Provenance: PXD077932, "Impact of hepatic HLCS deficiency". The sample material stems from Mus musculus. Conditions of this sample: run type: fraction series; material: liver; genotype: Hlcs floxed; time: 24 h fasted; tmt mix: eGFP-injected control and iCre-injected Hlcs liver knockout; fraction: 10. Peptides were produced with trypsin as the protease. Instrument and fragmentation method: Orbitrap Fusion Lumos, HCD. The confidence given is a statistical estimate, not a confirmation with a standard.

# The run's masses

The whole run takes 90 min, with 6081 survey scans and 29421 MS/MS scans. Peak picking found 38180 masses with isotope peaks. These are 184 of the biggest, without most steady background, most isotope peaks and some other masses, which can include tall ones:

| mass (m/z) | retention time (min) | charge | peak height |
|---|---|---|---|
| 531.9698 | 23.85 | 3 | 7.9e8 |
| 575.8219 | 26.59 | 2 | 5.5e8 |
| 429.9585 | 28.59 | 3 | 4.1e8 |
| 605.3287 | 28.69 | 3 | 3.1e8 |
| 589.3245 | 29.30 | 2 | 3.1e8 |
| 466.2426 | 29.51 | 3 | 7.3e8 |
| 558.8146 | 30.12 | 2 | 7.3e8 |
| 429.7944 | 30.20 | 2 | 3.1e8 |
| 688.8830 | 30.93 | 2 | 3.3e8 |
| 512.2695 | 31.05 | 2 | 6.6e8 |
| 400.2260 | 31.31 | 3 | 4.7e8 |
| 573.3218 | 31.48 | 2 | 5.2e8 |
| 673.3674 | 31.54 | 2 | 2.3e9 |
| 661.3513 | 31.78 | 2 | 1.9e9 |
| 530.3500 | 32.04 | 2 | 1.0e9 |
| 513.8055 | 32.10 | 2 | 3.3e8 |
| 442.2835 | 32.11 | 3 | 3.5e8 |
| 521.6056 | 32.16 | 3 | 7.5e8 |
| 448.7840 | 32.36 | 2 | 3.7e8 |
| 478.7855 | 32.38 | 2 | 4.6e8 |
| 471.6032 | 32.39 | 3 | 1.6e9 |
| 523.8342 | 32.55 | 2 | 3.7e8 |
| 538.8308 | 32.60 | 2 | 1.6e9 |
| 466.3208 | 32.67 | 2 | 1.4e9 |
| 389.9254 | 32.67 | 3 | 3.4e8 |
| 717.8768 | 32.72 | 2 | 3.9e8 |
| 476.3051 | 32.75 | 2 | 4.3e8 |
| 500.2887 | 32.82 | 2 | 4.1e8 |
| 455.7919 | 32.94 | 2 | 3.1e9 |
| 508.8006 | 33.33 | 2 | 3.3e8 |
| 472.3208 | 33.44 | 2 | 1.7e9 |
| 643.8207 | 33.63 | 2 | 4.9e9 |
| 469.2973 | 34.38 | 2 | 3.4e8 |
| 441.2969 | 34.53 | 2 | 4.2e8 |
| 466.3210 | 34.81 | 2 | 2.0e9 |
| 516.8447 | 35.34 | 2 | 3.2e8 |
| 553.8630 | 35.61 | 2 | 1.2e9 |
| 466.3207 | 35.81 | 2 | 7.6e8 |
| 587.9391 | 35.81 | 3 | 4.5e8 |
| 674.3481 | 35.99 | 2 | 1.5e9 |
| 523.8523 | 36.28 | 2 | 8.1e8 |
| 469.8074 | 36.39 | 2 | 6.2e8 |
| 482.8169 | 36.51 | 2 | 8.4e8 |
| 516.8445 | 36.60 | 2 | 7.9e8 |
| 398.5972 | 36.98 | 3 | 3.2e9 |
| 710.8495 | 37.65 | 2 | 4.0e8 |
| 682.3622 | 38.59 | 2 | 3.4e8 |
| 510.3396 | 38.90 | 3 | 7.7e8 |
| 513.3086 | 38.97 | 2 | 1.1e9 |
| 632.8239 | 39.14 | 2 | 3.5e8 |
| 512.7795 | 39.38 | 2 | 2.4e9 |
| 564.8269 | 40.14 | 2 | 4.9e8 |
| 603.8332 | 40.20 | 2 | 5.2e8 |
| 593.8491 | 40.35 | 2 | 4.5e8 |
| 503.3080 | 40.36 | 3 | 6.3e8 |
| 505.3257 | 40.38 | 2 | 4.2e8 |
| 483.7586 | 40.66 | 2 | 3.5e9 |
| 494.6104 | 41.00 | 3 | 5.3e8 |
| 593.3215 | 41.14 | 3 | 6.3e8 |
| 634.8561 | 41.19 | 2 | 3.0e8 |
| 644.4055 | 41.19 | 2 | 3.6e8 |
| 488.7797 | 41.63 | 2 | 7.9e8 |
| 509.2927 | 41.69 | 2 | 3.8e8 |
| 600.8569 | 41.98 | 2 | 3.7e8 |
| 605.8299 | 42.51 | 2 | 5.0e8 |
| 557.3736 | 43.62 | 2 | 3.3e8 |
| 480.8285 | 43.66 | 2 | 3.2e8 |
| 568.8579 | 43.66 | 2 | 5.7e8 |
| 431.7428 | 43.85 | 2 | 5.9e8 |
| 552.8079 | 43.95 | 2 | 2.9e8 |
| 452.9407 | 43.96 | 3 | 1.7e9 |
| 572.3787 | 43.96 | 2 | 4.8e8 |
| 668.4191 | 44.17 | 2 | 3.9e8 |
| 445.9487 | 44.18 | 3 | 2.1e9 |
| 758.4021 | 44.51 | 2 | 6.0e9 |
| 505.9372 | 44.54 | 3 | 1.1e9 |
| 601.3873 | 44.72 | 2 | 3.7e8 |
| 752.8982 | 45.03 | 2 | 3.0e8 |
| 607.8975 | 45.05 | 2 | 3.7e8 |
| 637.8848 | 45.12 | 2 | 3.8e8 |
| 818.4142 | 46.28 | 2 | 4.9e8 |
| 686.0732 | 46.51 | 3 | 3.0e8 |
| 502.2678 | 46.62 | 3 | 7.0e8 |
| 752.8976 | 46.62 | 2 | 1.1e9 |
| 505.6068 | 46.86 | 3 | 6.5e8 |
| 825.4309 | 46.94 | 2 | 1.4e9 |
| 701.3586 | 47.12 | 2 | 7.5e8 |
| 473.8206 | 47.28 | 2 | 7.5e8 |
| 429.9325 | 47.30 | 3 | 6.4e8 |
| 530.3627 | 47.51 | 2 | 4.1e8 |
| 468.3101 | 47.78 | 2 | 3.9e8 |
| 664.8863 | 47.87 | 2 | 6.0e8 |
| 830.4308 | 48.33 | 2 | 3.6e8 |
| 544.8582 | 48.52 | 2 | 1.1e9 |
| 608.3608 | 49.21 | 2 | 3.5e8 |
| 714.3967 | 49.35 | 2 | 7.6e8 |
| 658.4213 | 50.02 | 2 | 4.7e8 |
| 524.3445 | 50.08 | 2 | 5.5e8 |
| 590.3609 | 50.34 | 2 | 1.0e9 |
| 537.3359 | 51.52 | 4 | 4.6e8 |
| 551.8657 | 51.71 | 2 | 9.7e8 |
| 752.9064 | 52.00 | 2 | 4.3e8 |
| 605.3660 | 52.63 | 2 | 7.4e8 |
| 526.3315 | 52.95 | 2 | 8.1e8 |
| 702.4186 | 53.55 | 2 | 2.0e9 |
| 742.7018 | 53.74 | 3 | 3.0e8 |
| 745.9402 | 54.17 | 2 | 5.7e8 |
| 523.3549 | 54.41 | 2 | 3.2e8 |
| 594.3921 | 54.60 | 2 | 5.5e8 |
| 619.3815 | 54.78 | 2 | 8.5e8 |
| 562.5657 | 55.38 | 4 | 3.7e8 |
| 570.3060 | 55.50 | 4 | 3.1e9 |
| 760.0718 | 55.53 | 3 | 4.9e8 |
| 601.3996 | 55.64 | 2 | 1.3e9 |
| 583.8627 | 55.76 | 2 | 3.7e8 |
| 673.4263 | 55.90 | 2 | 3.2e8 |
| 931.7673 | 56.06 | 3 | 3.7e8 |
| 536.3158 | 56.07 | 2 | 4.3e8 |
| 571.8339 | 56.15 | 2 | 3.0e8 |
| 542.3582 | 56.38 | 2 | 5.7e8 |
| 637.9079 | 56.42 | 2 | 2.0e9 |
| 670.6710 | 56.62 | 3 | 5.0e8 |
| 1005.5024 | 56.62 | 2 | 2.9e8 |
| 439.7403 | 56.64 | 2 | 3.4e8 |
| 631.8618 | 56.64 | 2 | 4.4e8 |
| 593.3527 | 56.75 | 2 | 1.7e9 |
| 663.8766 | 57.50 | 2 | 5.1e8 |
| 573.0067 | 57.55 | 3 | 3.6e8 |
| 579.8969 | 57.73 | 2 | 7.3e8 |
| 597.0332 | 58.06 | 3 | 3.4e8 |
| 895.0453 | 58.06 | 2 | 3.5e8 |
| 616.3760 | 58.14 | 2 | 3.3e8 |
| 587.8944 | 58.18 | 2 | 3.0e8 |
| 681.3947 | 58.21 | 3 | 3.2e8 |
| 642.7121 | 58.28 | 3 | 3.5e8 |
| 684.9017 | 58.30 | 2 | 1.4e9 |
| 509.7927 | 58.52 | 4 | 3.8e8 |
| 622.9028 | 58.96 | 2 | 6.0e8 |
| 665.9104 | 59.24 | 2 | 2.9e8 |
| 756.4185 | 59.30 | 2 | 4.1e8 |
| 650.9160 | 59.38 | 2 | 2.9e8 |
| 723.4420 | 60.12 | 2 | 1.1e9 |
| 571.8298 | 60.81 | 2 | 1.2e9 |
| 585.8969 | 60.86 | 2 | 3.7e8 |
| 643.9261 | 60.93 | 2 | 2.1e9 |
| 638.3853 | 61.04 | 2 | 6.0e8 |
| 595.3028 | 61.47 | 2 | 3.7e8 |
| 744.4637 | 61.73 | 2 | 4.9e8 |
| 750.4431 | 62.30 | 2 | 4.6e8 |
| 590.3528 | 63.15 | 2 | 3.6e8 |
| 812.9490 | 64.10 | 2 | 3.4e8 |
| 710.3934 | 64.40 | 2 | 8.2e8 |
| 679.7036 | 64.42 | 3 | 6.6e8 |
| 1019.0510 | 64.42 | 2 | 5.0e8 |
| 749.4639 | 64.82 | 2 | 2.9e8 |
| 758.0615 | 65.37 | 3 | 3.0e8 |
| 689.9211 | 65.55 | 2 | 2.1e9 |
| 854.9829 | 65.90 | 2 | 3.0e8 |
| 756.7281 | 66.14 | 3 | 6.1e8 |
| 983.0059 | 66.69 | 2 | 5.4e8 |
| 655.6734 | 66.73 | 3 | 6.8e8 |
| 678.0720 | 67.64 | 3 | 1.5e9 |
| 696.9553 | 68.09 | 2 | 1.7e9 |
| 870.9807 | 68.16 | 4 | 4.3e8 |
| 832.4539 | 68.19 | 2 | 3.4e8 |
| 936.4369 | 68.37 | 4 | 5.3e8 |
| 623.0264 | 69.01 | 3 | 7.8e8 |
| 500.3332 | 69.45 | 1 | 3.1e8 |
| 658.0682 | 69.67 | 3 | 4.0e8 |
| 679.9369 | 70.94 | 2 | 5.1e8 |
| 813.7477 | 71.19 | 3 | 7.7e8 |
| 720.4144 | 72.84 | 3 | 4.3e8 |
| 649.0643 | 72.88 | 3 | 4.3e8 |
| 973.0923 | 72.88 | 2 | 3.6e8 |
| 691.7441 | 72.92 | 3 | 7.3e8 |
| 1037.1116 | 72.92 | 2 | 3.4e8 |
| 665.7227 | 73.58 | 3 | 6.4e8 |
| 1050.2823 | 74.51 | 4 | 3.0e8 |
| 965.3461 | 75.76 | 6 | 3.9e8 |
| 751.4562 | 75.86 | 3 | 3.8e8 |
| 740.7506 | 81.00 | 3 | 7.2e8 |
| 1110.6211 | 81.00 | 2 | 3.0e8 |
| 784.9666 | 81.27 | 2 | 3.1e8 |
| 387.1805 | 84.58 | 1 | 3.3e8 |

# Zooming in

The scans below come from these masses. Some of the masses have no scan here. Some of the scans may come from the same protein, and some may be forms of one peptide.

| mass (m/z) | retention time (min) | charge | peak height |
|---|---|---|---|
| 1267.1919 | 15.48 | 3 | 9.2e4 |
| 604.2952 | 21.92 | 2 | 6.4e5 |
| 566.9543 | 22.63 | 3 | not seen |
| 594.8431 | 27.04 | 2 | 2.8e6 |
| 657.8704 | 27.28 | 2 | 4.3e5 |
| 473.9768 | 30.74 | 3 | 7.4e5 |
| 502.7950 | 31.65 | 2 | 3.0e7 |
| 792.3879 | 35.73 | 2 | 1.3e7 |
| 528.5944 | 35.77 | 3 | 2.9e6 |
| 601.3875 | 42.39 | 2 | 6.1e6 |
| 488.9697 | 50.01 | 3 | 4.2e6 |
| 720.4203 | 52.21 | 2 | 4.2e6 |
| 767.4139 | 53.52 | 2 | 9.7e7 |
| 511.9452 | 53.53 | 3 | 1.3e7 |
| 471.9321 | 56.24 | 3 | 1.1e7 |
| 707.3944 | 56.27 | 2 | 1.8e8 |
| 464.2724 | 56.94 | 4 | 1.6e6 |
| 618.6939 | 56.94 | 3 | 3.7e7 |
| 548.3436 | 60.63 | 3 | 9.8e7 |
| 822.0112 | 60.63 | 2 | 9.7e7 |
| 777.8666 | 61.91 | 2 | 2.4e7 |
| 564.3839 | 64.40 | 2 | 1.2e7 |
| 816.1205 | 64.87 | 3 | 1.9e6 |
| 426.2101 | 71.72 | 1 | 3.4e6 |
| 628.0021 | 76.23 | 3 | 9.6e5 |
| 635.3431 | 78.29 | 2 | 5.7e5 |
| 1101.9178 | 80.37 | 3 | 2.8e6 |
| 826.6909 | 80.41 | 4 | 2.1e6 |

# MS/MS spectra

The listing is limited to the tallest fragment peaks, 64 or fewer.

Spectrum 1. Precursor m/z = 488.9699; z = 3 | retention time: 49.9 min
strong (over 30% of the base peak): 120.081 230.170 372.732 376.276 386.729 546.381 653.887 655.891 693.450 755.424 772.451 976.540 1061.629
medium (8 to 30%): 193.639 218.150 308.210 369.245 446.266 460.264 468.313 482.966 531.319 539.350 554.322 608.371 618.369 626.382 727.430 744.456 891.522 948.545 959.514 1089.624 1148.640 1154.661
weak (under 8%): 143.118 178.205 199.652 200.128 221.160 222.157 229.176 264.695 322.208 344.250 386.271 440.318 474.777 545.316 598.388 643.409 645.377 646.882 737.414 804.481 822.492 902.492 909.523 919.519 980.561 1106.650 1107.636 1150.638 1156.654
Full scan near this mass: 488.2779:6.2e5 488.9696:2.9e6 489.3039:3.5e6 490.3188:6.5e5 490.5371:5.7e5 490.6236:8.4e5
Matched peaks:
120.081,immonium F
193.639,b1++
230.170,intact tag
322.208,b4++
376.276,y1
386.271,b1
386.729,b5++
460.264,b6++
468.313,b2-NH3
482.966,p-H2O+++
539.350,b3-NH3
545.316,b8++
546.381,y3
626.382,b4-NH3
643.409,b4
693.450,y4
744.456,a5
755.424,b5-NH3
772.451,b5
804.481,y5-H2O
822.492,y5
891.522,a6
902.492,b6-NH3
909.523,y6
919.519,b6
948.545,a7
959.514,b7-NH3
976.540,b7
980.561,y7
1061.629,a8
1089.624,b8
First choice: [+229.1629]-RVASEFGLK[+229.1629]
Estimated confidence: 0.99
From: Cystathionine gamma-lyase (Cth, Q8VCN5)

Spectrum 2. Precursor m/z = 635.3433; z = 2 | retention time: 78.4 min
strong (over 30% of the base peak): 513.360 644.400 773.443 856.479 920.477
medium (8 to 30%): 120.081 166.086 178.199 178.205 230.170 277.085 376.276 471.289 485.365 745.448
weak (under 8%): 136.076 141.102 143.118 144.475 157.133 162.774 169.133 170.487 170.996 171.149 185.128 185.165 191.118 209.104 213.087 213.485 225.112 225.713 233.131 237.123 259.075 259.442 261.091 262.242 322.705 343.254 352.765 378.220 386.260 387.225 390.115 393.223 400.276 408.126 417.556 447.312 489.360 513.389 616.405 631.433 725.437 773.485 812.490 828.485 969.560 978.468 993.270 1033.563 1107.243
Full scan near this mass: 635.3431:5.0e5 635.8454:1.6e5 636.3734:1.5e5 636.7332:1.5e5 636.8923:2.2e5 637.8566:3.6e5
Matched peaks:
120.081,immonium F
157.133,int IA-CO
166.086,y1
185.128,int IA
230.170,intact tag
237.123,y2
259.075,int EM[+15.9949]-H2O
261.091,int ME
277.085,int EM[+15.9949]
343.254,b1
390.115,int MEM[+15.9949]-H2O
400.276,b2
408.126,int MEM[+15.9949]
485.365,a3
513.360,b3
616.405,a4
644.400,b4
745.448,a5
773.443,b5
856.479,b6-CH4SO
920.477,b6
969.560,b7-CH4SO
1033.563,b7
First choice: [+229.1629]-LGLMEM[+15.9949]IAF
Estimated confidence: 0.99
From: Glycerol-3-phosphate dehydrogenase [NAD(+)], cytoplasmic (Gpd1, P13707) (or a close relative)

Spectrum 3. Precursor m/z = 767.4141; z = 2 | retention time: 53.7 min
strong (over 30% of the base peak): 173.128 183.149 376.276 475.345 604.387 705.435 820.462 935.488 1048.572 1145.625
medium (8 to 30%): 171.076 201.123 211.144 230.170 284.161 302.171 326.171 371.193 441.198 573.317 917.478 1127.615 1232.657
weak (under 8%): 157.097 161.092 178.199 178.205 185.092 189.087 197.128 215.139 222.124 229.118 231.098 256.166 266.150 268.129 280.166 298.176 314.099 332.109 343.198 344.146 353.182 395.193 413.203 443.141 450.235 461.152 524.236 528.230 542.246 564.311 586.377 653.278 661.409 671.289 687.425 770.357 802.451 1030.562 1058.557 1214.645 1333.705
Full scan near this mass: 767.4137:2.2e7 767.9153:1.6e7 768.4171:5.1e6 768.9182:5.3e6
Matched peaks:
157.097,int SP-CO
161.092,int TS-CO
171.076,int TS-H2O
173.128,a2
183.149,int PL-CO
185.092,int SP
189.087,int TS
197.128,int LT-H2O
201.123,b2
211.144,int PL
215.139,int LT
229.118,int LD
230.170,intact tag
231.098,int TE
280.166,int SPL-H2O
284.161,b3-H2O
298.176,int SPL
302.171,b3
314.099,int DDT-H2O
326.171,int PLD
332.109,int DDT
344.146,int LDD
371.193,b4-H2O
376.276,y1
413.203,int SPLD
441.198,int PLDD
461.152,int DDTE
475.345,y2
542.246,int PLDDT
564.311,y8-H2O++
573.317,y8++
586.377,y3-H2O
604.387,y3
671.289,int PLDDTE
687.425,y4-H2O
705.435,y4
802.451,y5-H2O
820.462,y5
917.478,y6-H2O
935.488,y6
1030.562,y7-H2O
1048.572,y7
1127.615,y8-H2O
1145.625,y8
1214.645,y9-H2O
1232.657,y9
1333.705,y10
First choice: SLTSPLDDTEVK[+229.1629]
Estimated confidence: 0.99
From: Vesicle-associated membrane protein-associated protein B (Vapb, Q9QY76)

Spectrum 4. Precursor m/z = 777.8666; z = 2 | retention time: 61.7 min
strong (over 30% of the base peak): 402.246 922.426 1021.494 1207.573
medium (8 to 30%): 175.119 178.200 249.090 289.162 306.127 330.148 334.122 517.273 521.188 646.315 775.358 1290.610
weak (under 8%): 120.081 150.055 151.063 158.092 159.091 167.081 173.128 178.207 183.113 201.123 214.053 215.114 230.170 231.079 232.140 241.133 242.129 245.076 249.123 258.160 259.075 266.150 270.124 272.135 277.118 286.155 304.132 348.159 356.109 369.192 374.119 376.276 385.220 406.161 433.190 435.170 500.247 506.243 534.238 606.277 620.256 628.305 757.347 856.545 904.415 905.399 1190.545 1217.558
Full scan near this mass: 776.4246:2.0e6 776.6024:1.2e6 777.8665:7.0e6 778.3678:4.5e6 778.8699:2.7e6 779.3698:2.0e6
Matched peaks:
120.081,immonium F
158.092,y1-NH3
159.091,immonium W
173.128,a2
175.119,y1
183.113,b2-H2O
201.123,b2
215.114,y2-NH3
231.079,int TM[+15.9949]-H2O
232.140,y2
245.076,int ED
249.090,int TM[+15.9949]
249.123,int FE-CO
258.160,int WV-CO
272.135,y3-NH3
277.118,int FE
286.155,int WV
289.162,y3
306.127,int M[+15.9949]W-CO
330.148,b3-H2O
334.122,int M[+15.9949]W
348.159,b3
356.109,int EED-H2O
374.119,int EED
385.220,y4-NH3
402.246,y4
406.161,int FEE
433.190,int M[+15.9949]WV
435.170,int TM[+15.9949]W
500.247,y5-NH3
506.243,a4
517.273,y5
521.188,int FEED
534.238,b4
628.305,y6-H2O
646.315,y6
757.347,y7-H2O
775.358,y7
904.415,y8-H2O
905.399,y8-NH3
922.426,y8
1021.494,y9
1190.545,y10-NH3
1207.573,y10
1290.610,y11-CH4SO
First choice: VTM[+15.9949]WVFEEDIGGR
Estimated confidence: 0.99
From: Glycerol-3-phosphate dehydrogenase [NAD(+)], cytoplasmic (Gpd1, P13707)

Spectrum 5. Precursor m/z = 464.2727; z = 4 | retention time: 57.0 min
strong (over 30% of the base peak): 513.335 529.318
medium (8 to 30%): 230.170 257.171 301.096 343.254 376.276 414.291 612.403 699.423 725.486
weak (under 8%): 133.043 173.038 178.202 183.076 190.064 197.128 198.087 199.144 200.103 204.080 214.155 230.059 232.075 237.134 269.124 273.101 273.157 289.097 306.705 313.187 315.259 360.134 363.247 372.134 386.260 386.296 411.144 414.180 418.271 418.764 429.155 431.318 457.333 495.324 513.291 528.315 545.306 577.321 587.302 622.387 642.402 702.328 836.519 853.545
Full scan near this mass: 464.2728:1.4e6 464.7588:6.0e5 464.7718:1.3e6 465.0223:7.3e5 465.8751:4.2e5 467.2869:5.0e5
Matched peaks:
133.043,immonium C(cam)
200.103,int AQ
204.080,int AC[+57.0215]-CO
230.170,intact tag
232.075,int AC[+57.0215]
237.134,int VH
257.171,y2++
289.097,int GAC[+57.0215]
306.705,y3++
313.187,int AQI
315.259,a1
343.254,b1
360.134,int C[+57.0215]AQ
363.247,y4++
376.276,y1
386.296,a2
414.291,b2
418.764,y5-NH3++
495.324,y2-H2O
513.335,y2
529.318,b3
612.403,y3
642.402,b4
699.423,b5
725.486,y4
836.519,y5-NH3
853.545,y5
First choice: [+229.1629]-LADIGAC[+57.0215]AQIVHK[+229.1629]
Estimated confidence: 0.99
From: Cystathionine gamma-lyase (Cth, Q8VCN5)

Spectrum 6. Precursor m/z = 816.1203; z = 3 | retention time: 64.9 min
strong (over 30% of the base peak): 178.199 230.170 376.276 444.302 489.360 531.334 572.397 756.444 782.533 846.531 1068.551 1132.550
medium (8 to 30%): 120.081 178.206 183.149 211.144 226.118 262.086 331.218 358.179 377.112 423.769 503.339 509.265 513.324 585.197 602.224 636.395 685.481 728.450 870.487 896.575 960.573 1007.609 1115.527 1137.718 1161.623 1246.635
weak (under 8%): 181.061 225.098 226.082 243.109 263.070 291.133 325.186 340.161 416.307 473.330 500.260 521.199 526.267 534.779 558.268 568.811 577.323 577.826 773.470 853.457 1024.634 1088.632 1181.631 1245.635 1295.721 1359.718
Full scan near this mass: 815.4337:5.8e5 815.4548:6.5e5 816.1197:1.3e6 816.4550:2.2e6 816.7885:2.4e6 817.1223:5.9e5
Matched peaks:
183.149,int PL-CO
211.144,int PL
226.118,int PQ
230.170,intact tag
243.109,int QN
262.086,int NM[+15.9949]
263.070,int M[+15.9949]D
325.186,int NPL
331.218,b1
340.161,int PQN
358.179,int PLM[+15.9949]
376.276,y1
377.112,int NM[+15.9949]D
416.307,a2
423.769,y5++
444.302,b2
489.360,y2
503.339,a3
513.324,b3-H2O
531.334,b3
572.397,y3-CH4SO
602.224,int PQNM[+15.9949]D
636.395,y3
685.481,y4-CH4SO
728.450,a5
756.444,b5
782.533,y5-CH4SO
846.531,y5
853.457,b6-NH3
870.487,b6
896.575,y6-CH4SO
960.573,y6
1024.634,y7-CH4SO
1068.551,b8-CH4SO
1088.632,y7
1115.527,b8-NH3
1132.550,b8
1137.718,y8-CH4SO
1181.631,b9-CH4SO
1245.635,b9
1246.635,b9 M+1
First choice: [+229.1629]-TISPQNM[+15.9949]DILQNPLM[+15.9949]IK[+229.1629]
Estimated confidence: 0.99
From: Alpha-N-acetylgalactosaminidase (Naga, Q9QWR8)

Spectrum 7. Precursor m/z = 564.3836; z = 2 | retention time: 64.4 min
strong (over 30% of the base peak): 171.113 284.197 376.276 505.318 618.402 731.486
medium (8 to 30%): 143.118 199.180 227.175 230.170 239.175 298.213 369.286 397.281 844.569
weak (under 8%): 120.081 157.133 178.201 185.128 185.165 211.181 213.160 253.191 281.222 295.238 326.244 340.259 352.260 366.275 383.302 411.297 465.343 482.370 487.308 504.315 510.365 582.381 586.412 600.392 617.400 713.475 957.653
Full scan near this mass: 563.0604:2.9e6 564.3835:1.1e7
Matched peaks:
143.118,a2
157.133,int AL-CO
171.113,b2
185.128,int AL
199.180,int LL-CO
227.175,int LL
230.170,intact tag
284.197,b3
298.213,int ALL
340.259,int LLL
369.286,a4
376.276,y1
397.281,b4
411.297,int ALLL
482.370,a5
487.308,y2-H2O
505.318,y2
510.365,b5
600.392,y3-H2O
618.402,y3
713.475,y4-H2O
731.486,y4
844.569,y5
957.653,y6
First choice: VALLLLEK[+229.1629]
Estimated confidence: 0.99
From: Mitochondrial inner membrane m-AAA protease component AFG3L2 (Afg3l2, Q8JZQ2) (or a close relative)

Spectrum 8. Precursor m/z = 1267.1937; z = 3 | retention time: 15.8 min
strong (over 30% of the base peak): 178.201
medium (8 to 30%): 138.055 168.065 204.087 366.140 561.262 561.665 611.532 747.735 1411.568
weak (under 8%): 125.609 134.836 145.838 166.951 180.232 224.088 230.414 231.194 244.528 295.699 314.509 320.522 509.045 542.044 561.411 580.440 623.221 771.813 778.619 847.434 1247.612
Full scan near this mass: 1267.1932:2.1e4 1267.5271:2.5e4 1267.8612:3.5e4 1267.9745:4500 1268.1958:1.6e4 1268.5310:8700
Matched peaks: nothing assigned
First choice: no confident match

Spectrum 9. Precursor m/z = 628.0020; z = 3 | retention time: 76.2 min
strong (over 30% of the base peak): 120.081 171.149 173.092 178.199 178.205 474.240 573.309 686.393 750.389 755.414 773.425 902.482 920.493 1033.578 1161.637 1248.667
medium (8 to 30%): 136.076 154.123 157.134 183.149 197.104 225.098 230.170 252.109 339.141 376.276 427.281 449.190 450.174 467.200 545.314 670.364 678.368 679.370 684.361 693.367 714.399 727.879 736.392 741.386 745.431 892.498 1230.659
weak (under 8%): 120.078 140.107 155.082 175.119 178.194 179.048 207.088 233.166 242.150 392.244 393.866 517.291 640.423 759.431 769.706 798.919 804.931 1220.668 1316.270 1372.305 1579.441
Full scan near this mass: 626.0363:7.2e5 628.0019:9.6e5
Matched peaks:
120.081,immonium F
155.082,y2-H2O
173.092,y2
197.104,int SH-CO
207.088,int SH-H2O
225.098,int SH
230.170,intact tag
242.150,int IQ
252.109,int HN
339.141,int SHN
467.200,int QSHN
474.240,b2
545.314,a3
573.309,b3
684.361,b10-H2O++
686.393,b4
693.367,b10++
741.386,b11-H2O++
745.431,a5
750.389,b11++
755.414,b5-H2O
773.425,b5
798.919,b12++
892.498,a6
902.482,b6-H2O
920.493,b6
1033.578,b7
1161.637,b8
1220.668,a9
1230.659,b9-H2O
1248.667,b9
First choice: [+229.1629]-EDVLSFIQSHNPLGP
Estimated confidence: 0.99
From: Cap-specific mRNA (nucleoside-2'-O-)-methyltransferase 1 (Cmtr1, Q9DBC3)

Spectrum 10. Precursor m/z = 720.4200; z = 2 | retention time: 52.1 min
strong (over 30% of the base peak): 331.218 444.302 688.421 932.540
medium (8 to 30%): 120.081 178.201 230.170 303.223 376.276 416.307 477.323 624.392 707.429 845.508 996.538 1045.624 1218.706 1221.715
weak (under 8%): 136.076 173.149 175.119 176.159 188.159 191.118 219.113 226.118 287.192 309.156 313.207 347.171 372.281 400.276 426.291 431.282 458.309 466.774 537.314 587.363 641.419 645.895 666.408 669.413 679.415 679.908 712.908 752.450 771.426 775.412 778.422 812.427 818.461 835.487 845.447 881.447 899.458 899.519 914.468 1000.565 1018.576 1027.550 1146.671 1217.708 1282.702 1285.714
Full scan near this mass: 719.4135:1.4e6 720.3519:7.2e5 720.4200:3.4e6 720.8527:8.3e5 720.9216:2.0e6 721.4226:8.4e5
Matched peaks:
120.081,immonium F
230.170,intact tag
303.223,a1
331.218,b1
376.276,y1
416.307,a2
426.291,b2-H2O
444.302,b2
477.323,y2
624.392,y3
641.419,a4
669.413,b4
688.421,p-CH4SO++
707.429,y4-CH4SO
752.450,b5-CH4SO
771.426,y4
835.487,y5-CH4SO
899.519,b6-CH4SO
932.540,y6-CH4SO
996.538,y6
1000.565,b7-CH4SO
1045.624,y7-CH4SO
First choice: [+229.1629]-TLPQM[+15.9949]FTK[+229.1629]
Estimated confidence: 0.99
From: SEC24 homolog A, COPII coat complex component (Sec24a, A2AA71)

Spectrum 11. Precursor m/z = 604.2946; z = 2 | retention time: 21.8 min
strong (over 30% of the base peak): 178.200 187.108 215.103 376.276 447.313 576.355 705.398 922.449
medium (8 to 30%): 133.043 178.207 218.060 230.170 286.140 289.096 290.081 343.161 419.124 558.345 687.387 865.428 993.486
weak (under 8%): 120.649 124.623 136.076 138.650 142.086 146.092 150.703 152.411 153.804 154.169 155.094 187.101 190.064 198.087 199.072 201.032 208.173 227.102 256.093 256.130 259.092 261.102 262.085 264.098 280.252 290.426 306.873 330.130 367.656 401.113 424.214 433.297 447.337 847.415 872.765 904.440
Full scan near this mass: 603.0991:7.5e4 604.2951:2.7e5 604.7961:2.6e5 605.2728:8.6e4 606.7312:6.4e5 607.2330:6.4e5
Matched peaks:
133.043,immonium C(cam)
187.108,a2
190.064,int GC[+57.0215]-CO
215.103,b2
218.060,int GC[+57.0215]
230.170,intact tag
259.092,int EE
262.085,int C[+57.0215]E-CO
286.140,b3
289.096,int AGC[+57.0215]
290.081,int C[+57.0215]E
330.130,int EEA
343.161,b4
376.276,y1
401.113,int C[+57.0215]EE-H2O
419.124,int C[+57.0215]EE
424.214,y5-H2O++
447.313,y2
558.345,y3-H2O
576.355,y3
687.387,y4-H2O
705.398,y4
847.415,y5-H2O
865.428,y5
904.440,y6-H2O
922.449,y6
993.486,y7
First choice: DVAGC[+57.0215]EEAK[+229.1629]
Estimated confidence: 0.99
From: Mitochondrial inner membrane m-AAA protease component AFG3L2 (Afg3l2, Q8JZQ2) (or a close relative)

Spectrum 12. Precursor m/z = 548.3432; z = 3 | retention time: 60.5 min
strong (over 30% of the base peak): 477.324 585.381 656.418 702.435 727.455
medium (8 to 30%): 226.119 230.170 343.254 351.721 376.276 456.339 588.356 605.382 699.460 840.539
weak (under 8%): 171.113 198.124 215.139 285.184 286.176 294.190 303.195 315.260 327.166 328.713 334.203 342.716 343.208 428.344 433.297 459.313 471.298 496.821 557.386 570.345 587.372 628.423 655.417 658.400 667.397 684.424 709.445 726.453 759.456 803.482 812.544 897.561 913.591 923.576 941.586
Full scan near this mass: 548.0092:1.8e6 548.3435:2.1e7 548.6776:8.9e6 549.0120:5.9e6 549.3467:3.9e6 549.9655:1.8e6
Matched peaks:
198.124,int PQ-CO
215.139,int IT
226.119,int PQ
230.170,intact tag
286.176,int AIT
294.190,y3-H2O++
303.195,y3++
315.260,a1
327.166,int TPQ
342.716,y4-H2O++
343.208,y4-NH3++
343.254,b1
351.721,y4++
376.276,y1
428.344,a2
456.339,b2
459.313,y2-H2O
477.324,y2
557.386,a3
585.381,b3
587.372,y3-H2O
588.356,y3-NH3
605.382,y3
628.423,a4
656.418,b4
684.424,y4-H2O
699.460,a5
702.435,y4
709.445,b5-H2O
727.455,b5
803.482,y5
812.544,a6
840.539,b6
913.591,a7
923.576,b7-H2O
941.586,b7
First choice: [+229.1629]-LLEAAITPQTK[+229.1629]
Estimated confidence: 0.99
From: Cystathionine gamma-lyase (Cth, Q8VCN5)

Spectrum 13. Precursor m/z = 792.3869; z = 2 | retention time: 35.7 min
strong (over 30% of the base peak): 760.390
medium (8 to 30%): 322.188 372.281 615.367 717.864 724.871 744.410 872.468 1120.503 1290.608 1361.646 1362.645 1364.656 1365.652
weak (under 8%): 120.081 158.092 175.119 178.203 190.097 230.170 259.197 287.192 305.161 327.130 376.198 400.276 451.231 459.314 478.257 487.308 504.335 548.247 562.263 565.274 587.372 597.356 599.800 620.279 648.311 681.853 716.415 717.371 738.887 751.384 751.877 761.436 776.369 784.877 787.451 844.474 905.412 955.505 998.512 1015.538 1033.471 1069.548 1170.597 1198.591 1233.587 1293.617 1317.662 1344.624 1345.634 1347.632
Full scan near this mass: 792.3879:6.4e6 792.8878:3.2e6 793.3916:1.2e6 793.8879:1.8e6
Matched peaks:
120.081,immonium F
158.092,y1-NH3
175.119,y1
230.170,intact tag
259.197,a1
287.192,b1
305.161,y2-NH3
322.188,y2
372.281,a2
400.276,b2
451.231,y3
459.314,a3
487.308,b3
548.247,y4-NH3
565.274,y4
587.372,a4
597.356,b4-H2O
615.367,b4
648.311,y5-CH4SO
716.415,a5
744.410,b5
760.390,p-CH4SO++
776.369,y6-CH4SO
844.474,a6
872.468,b6
905.412,y7-CH4SO
955.505,b7-CH4SO
1033.471,y8-CH4SO
1069.548,b8-CH4SO
1120.503,y9-CH4SO
1198.591,b9-CH4SO
1233.587,y10-CH4SO
First choice: [+229.1629]-GISQEQM[+15.9949]NEFR
Estimated confidence: 0.99
From: Alpha-actinin-1 (Actn1, Q7TPR4)

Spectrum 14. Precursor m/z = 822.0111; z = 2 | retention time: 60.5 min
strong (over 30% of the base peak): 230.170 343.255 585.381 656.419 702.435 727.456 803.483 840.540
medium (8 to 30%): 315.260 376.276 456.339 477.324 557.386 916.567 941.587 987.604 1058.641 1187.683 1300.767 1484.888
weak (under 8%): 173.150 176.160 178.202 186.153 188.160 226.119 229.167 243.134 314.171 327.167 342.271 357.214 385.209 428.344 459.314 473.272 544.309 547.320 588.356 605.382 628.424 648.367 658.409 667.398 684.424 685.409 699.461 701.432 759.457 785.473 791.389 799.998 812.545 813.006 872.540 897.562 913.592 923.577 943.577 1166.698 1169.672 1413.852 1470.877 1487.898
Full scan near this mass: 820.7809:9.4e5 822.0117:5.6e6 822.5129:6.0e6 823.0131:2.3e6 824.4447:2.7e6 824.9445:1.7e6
The same neutral mass as scan 12, at another charge and at about the same time. Shared peaks include scan 12's b5, b6, b7, y1, y2, y3, y4 and y5.
Matched peaks:
226.119,int PQ
230.170,intact tag
243.134,int LE
314.171,int LEA
315.260,a1
327.167,int TPQ
343.255,b1
357.214,int AAIT
376.276,y1
385.209,int LEAA
428.344,a2
456.339,b2
459.314,y2-H2O
477.324,y2
557.386,a3
585.381,b3
588.356,y3-NH3
605.382,y3
628.424,a4
656.419,b4
684.424,y4-H2O
685.409,y4-NH3
699.461,a5
702.435,y4
727.456,b5
785.473,y5-H2O
803.483,y5
812.545,a6
813.006,p-H2O++
840.540,b6
913.592,a7
916.567,y6
923.577,b7-H2O
941.587,b7
987.604,y7
1058.641,y8
1166.698,b9
1169.672,y9-H2O
1187.683,y9
1300.767,y10
First choice: [+229.1629]-LLEAAITPQTK[+229.1629]
Estimated confidence: 0.99
From: Cystathionine gamma-lyase (Cth, Q8VCN5)

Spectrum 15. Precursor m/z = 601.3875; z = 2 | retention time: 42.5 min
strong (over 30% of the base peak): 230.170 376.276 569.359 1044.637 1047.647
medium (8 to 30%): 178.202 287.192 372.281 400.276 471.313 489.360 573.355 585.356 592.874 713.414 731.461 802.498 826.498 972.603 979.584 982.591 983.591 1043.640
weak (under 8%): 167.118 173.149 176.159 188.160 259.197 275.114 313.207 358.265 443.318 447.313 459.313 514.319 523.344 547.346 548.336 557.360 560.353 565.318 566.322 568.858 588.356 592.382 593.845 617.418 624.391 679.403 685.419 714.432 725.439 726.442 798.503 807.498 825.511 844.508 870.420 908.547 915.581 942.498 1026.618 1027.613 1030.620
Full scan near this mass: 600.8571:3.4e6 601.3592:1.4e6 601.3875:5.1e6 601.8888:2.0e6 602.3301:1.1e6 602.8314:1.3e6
Matched peaks:
230.170,intact tag
259.197,a1
287.192,b1
358.265,y1-H2O
372.281,a2
376.276,y1
400.276,b2
443.318,a3
471.313,b3
489.360,y2
557.360,a4
585.356,b4
592.382,p-H2O++
592.874,p-NH3++
617.418,y3
685.419,a5
713.414,b5
714.432,y4-NH3
731.461,y4
798.503,a6
802.498,y5
826.498,b6
915.581,y6
First choice: [+229.1629]-GLANQLK[+229.1629]
Estimated confidence: 0.99
From: Stalled ribosome sensor GCN1 (Gcn1, E9PVA8)

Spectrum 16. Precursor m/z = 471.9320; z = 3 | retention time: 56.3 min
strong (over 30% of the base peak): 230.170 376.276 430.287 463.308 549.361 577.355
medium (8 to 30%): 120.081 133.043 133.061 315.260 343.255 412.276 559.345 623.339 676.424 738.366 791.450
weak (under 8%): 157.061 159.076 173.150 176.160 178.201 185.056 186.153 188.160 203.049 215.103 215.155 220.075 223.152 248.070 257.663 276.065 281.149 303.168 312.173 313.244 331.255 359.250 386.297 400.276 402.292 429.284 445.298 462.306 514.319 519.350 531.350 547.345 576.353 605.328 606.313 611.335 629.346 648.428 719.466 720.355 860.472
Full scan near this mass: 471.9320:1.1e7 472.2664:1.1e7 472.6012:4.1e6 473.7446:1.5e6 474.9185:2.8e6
Matched peaks:
120.081,immonium F
133.043,immonium C(cam)
215.103,int VD
220.075,int C[+57.0215]S-CO
223.152,y2-H2O++
230.170,intact tag
248.070,int C[+57.0215]S
276.065,int DC[+57.0215]
303.168,y3-H2O++
312.173,y3++
315.260,a1
343.255,b1
359.250,y1-NH3
376.276,y1
402.292,a2
412.276,b2-H2O
430.287,b2
445.298,y2-H2O
463.308,y2
549.361,a3
559.345,b3-H2O
577.355,b3
605.328,y3-H2O
606.313,y3-NH3
623.339,y3
648.428,a4
676.424,b4
720.355,y4-H2O
738.366,y4
791.450,b5
First choice: [+229.1629]-ISFVDC[+57.0215]SK[+229.1629]
Estimated confidence: 0.99
From: Cystathionine gamma-lyase (Cth, Q8VCN5)

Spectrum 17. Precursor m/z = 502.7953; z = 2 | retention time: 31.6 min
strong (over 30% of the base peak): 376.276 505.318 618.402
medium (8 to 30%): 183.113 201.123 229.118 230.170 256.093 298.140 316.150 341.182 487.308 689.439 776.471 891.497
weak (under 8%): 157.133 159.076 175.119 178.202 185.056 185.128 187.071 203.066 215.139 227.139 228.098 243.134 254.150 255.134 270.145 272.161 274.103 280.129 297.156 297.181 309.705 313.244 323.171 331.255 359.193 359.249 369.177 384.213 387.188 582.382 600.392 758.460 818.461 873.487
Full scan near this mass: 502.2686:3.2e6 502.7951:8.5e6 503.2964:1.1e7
Matched peaks:
157.133,int AL-CO
159.076,int SA
185.056,int DS-H2O
185.128,int AL
201.123,a2
203.066,int DS
215.139,int LE-CO
229.118,b2
230.170,intact tag
243.134,int LE
254.150,int SAL-H2O
256.093,int DSA-H2O
272.161,int SAL
274.103,int DSA
298.140,b3-H2O
316.150,b3
359.193,a4
359.249,y1-NH3
369.177,b4-H2O
376.276,y1
387.188,b4
487.308,y2-H2O
505.318,y2
600.392,y3-H2O
618.402,y3
689.439,y4
758.460,y5-H2O
776.471,y5
873.487,y6-H2O
891.497,y6
First choice: LDSALEK[+229.1629]
Estimated confidence: 0.99
From: Mitochondrial inner membrane m-AAA protease component AFG3L2 (Afg3l2, Q8JZQ2)

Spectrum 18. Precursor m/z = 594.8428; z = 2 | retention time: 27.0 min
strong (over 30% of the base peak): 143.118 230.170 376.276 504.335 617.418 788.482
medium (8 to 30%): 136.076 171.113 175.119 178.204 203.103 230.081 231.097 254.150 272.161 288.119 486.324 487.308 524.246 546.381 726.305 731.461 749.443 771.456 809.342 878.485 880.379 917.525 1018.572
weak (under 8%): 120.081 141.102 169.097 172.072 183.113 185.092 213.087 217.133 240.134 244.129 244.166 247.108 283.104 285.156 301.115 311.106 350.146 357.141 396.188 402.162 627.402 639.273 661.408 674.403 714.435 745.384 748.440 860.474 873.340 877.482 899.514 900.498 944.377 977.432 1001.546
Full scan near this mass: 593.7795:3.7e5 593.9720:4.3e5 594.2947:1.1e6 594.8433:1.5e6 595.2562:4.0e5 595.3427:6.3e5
Matched peaks:
143.118,a2
171.113,b2
172.072,int GN
203.103,int TE-CO
213.087,int TE-H2O
230.170,intact tag
231.097,int TE
244.166,a3
254.150,b3-H2O
272.161,b3
283.104,int EGN-H2O
285.156,int GNL
288.119,int TEG
301.115,int EGN
376.276,y1
402.162,int TEGN
486.324,y2-H2O
487.308,y2-NH3
504.335,y2
617.418,y3
714.435,y4-NH3
731.461,y4
771.456,y5-NH3
788.482,y5
899.514,y6-H2O
900.498,y6-NH3
917.525,y6
1001.546,y7-NH3
1018.572,y7
First choice: AVTEGNLQK[+229.1629]
Estimated confidence: 0.99
From: Immunity-related GTPase family M protein 3 (Igtp, Q9DCE9)

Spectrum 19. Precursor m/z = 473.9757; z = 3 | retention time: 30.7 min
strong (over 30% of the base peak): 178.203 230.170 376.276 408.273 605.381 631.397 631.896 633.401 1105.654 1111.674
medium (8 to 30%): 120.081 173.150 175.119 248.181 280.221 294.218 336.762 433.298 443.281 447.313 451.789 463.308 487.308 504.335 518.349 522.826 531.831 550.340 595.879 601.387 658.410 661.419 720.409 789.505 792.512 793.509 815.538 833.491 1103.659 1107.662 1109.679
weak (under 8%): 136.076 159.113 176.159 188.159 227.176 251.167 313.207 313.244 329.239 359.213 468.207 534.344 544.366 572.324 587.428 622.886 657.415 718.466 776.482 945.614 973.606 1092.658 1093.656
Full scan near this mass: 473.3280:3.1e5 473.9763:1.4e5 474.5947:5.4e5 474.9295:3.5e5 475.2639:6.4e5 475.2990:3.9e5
Matched peaks:
230.170,intact tag
251.167,y3-NH3++
294.218,b1++
376.276,y1
408.273,b3++
447.313,y2
451.789,b4++
487.308,b5++
518.349,y3
522.826,b6++
587.428,b1
605.381,y4
720.409,y5
815.538,b3
833.491,y6
945.614,a5
973.606,b5
First choice: [+229.1629]-K[+229.1629]LDSAAK[+229.1629]
Estimated confidence: 0.99
From: Dynactin subunit 1 (Dctn1, O08788)

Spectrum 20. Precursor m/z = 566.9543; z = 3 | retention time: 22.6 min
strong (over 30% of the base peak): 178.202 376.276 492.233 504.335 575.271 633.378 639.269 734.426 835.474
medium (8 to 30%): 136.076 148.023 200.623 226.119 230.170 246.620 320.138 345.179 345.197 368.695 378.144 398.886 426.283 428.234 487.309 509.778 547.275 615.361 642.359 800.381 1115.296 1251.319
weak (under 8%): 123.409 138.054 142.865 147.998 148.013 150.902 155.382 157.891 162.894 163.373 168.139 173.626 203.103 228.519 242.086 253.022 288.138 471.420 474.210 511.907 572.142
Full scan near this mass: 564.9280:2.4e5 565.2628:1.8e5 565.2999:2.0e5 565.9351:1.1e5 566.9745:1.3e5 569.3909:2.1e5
Matched peaks:
203.103,int TT
226.119,int PQ
230.170,intact tag
345.197,b1
376.276,y1
428.234,b2-CH4SO
487.309,y2-NH3
492.233,b2
504.335,y2
575.271,b3-CH4SO
615.361,y3-H2O
633.378,y3
639.269,b3
734.426,y4
800.381,b5-CH4SO
835.474,y5
First choice: [+229.1629]-DM[+15.9949]M[+15.9949]PQTTEQK[+229.1629]
Estimated confidence: 0.99
From: Synergin gamma (Synrg, Q5SV85)

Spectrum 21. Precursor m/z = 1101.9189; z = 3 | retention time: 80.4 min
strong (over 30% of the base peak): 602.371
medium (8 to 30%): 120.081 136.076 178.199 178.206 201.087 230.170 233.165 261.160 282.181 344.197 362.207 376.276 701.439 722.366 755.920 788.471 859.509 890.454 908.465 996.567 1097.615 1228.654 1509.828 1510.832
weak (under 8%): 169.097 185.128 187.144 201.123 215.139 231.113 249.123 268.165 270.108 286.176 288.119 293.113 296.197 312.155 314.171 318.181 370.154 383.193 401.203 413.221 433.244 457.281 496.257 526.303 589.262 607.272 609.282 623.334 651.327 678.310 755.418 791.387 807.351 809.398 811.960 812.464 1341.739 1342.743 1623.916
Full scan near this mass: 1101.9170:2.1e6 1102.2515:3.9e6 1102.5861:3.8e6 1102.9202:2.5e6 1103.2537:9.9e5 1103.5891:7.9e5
Matched peaks:
120.081,immonium F
136.076,immonium Y
169.097,int PA
185.128,int LA
187.144,int TL-CO
201.087,int AE
201.123,int SL
215.139,int TL
230.170,intact tag
231.113,int FT-H2O
233.165,a2
249.123,int FT
261.160,b2
268.165,int TLA-H2O
270.108,int AES-H2O
282.181,int LPA
286.176,int TLA
288.119,int AES
293.113,int YE
314.171,int LAE
344.197,b3-H2O
362.207,b3
370.154,int MTH
376.276,y1
401.203,int LAES
413.221,int PAIM
433.244,int FTLA
457.281,b4-H2O
602.371,y3
651.327,int PAIMTH
701.439,y4
755.418,y12++
755.920,y12++ M+1
788.471,y5
811.960,y13++
812.464,y13++ M+1
859.509,y6
996.567,y7
1097.615,y8
1228.654,y9
1341.739,y10
1342.743,y10 M+1
1509.828,y12
1510.832,y12 M+1
First choice: LFTLAESLGGYESLAELPAIMTHASVPEK[+229.1629]
Estimated confidence: 0.90
From: Cystathionine gamma-lyase (Cth, Q8VCN5)

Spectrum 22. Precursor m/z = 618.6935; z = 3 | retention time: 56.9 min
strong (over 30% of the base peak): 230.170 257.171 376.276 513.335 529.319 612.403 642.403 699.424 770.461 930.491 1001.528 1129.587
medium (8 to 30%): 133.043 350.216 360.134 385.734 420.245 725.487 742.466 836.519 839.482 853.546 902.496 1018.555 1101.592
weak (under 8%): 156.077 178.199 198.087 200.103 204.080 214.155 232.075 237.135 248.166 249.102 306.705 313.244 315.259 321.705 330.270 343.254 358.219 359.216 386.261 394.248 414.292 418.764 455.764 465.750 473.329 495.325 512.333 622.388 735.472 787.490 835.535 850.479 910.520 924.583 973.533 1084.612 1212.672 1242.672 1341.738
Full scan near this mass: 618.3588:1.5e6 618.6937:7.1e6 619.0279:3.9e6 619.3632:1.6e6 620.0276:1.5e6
Same neutral mass as scan 5, at another charge and at about the same time. The peaks in common include scan 5's b5, y1, y2, y2++, y3, y3++, y4 and y5.
Matched peaks:
133.043,immonium C(cam)
200.103,int AQ
204.080,int AC[+57.0215]-CO
230.170,intact tag
232.075,int AC[+57.0215]
237.135,int VH
257.171,y2++
306.705,y3++
315.259,a1
343.254,b1
350.216,int IVH
360.134,int C[+57.0215]AQ
376.276,y1
414.292,b2
418.764,y5-NH3++
495.325,y2-H2O
513.335,y2
529.319,b3
612.403,y3
642.403,b4
699.424,b5
725.487,y4
742.466,a6
770.461,b6
836.519,y5-NH3
853.546,y5
902.496,a7
924.583,y6
930.491,b7
973.533,a8
1001.528,b8
1084.612,y7
1101.592,a9
1129.587,b9
1212.672,y9
1242.672,b10
1341.738,b11
First choice: [+229.1629]-LADIGAC[+57.0215]AQIVHK[+229.1629]
Estimated confidence: 0.99
From: Cystathionine gamma-lyase (Cth, Q8VCN5)

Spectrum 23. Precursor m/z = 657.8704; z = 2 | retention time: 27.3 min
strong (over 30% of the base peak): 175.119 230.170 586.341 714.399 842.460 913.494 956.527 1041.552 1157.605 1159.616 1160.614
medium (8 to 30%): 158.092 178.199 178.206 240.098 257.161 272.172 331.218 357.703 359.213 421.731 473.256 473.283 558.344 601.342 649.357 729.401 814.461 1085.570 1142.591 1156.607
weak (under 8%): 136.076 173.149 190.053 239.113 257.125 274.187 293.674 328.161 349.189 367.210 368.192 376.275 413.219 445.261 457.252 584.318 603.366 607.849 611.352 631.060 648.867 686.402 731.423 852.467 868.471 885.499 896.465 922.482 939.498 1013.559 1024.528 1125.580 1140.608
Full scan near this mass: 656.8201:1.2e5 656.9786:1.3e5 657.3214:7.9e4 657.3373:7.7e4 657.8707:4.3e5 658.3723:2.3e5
Matched peaks:
158.092,y1-NH3
175.119,y1
230.170,intact tag
257.125,int QQ
257.161,y2-NH3
274.187,y2
328.161,int QQA
331.218,a1
359.213,b1
445.261,a2
473.256,b2
473.283,y4
558.344,a3
584.318,y5-NH3
586.341,b3
601.342,y5
648.867,p-H2O++
649.357,p-NH3++
686.402,a4
714.399,b4
729.401,y6
814.461,a5
842.460,b5
885.499,a6
896.465,b6-NH3
913.494,b6
939.498,y8-NH3
956.527,y8
1013.559,a7
1024.528,b7-NH3
1041.552,b7
First choice: [+229.1629]-ENLQQAQVR
Estimated confidence: 0.99
From: Immunity-related GTPase family M protein 3 (Igtp, Q9DCE9)

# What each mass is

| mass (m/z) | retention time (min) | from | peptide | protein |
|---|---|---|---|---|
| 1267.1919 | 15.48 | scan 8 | not assigned | - |
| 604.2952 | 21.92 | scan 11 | DVAGC[+57.0215]EEAK[+229.1629] | Afg3l2 (or a close relative) |
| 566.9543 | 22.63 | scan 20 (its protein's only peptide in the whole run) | [+229.1629]-DM[+15.9949]M[+15.9949]PQTTEQK[+229.1629] | Synrg (rests on one peptide) |
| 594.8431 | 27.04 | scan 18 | AVTEGNLQK[+229.1629] | Igtp |
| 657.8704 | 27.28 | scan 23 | [+229.1629]-ENLQQAQVR | Igtp |
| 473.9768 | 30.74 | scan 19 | [+229.1629]-K[+229.1629]LDSAAK[+229.1629] | Dctn1 |
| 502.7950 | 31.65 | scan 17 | LDSALEK[+229.1629] | Afg3l2 |
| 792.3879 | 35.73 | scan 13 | [+229.1629]-GISQEQM[+15.9949]NEFR | Actn1 |
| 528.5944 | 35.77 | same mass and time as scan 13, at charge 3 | [+229.1629]-GISQEQM[+15.9949]NEFR | Actn1 |
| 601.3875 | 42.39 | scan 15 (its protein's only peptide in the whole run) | [+229.1629]-GLANQLK[+229.1629] | Gcn1 (rests on one peptide) |
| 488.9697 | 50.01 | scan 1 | [+229.1629]-RVASEFGLK[+229.1629] | Cth |
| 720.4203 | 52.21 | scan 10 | [+229.1629]-TLPQM[+15.9949]FTK[+229.1629] | Sec24a |
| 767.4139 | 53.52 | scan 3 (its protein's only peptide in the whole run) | SLTSPLDDTEVK[+229.1629] | Vapb (rests on one peptide) |
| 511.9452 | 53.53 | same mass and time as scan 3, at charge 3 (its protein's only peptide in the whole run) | SLTSPLDDTEVK[+229.1629] | Vapb (rests on one peptide) |
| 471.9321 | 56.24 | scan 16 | [+229.1629]-ISFVDC[+57.0215]SK[+229.1629] | Cth |
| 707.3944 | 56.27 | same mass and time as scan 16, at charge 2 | [+229.1629]-ISFVDC[+57.0215]SK[+229.1629] | Cth |
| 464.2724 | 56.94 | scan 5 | [+229.1629]-LADIGAC[+57.0215]AQIVHK[+229.1629] | Cth |
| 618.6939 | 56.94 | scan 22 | [+229.1629]-LADIGAC[+57.0215]AQIVHK[+229.1629] | Cth |
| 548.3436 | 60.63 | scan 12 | [+229.1629]-LLEAAITPQTK[+229.1629] | Cth |
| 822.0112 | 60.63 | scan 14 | [+229.1629]-LLEAAITPQTK[+229.1629] | Cth |
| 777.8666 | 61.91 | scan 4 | VTM[+15.9949]WVFEEDIGGR | Gpd1 |
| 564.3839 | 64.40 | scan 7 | VALLLLEK[+229.1629] | Afg3l2 (or a close relative) |
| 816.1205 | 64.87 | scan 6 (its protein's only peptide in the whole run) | [+229.1629]-TISPQNM[+15.9949]DILQNPLM[+15.9949]IK[+229.1629] | Naga (rests on one peptide) |
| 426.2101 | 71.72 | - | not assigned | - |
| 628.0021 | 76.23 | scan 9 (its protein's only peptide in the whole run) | [+229.1629]-EDVLSFIQSHNPLGP | Cmtr1 (rests on one peptide) |
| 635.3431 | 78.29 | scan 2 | [+229.1629]-LGLMEM[+15.9949]IAF | Gpd1 (or a close relative) |
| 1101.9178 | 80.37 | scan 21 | LFTLAESLGGYESLAELPAIMTHASVPEK[+229.1629] | Cth |
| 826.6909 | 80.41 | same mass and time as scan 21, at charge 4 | LFTLAESLGGYESLAELPAIMTHASVPEK[+229.1629] | Cth |

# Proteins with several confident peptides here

- Scans 1, 5, 12, 14, 16, 21 and 22: 5 peptides of Cystathionine gamma-lyase (Cth, Q8VCN5). These scans cover residues 122-138, 141-151, 165-177 and 333-361 of its 398 residues.
- Scans 2 and 4: 2 peptides of Glycerol-3-phosphate dehydrogenase [NAD(+)], cytoplasmic (Gpd1, P13707). These scans cover residues 36-48 and 230-238 of its 349 residues. 1 of the peptides could also come from a close relative.
- Scans 7, 11 and 17: 3 peptides of Mitochondrial inner membrane m-AAA protease component AFG3L2 (Afg3l2, Q8JZQ2). These scans cover residues 308-316, 495-501 and 725-732 of its 802 residues. 2 of the peptides could also come from a close relative.
- Scans 18 and 23: 2 peptides of Immunity-related GTPase family M protein 3 (Igtp, Q9DCE9). These scans cover residues 60-68 and 225-233 of its 423 residues.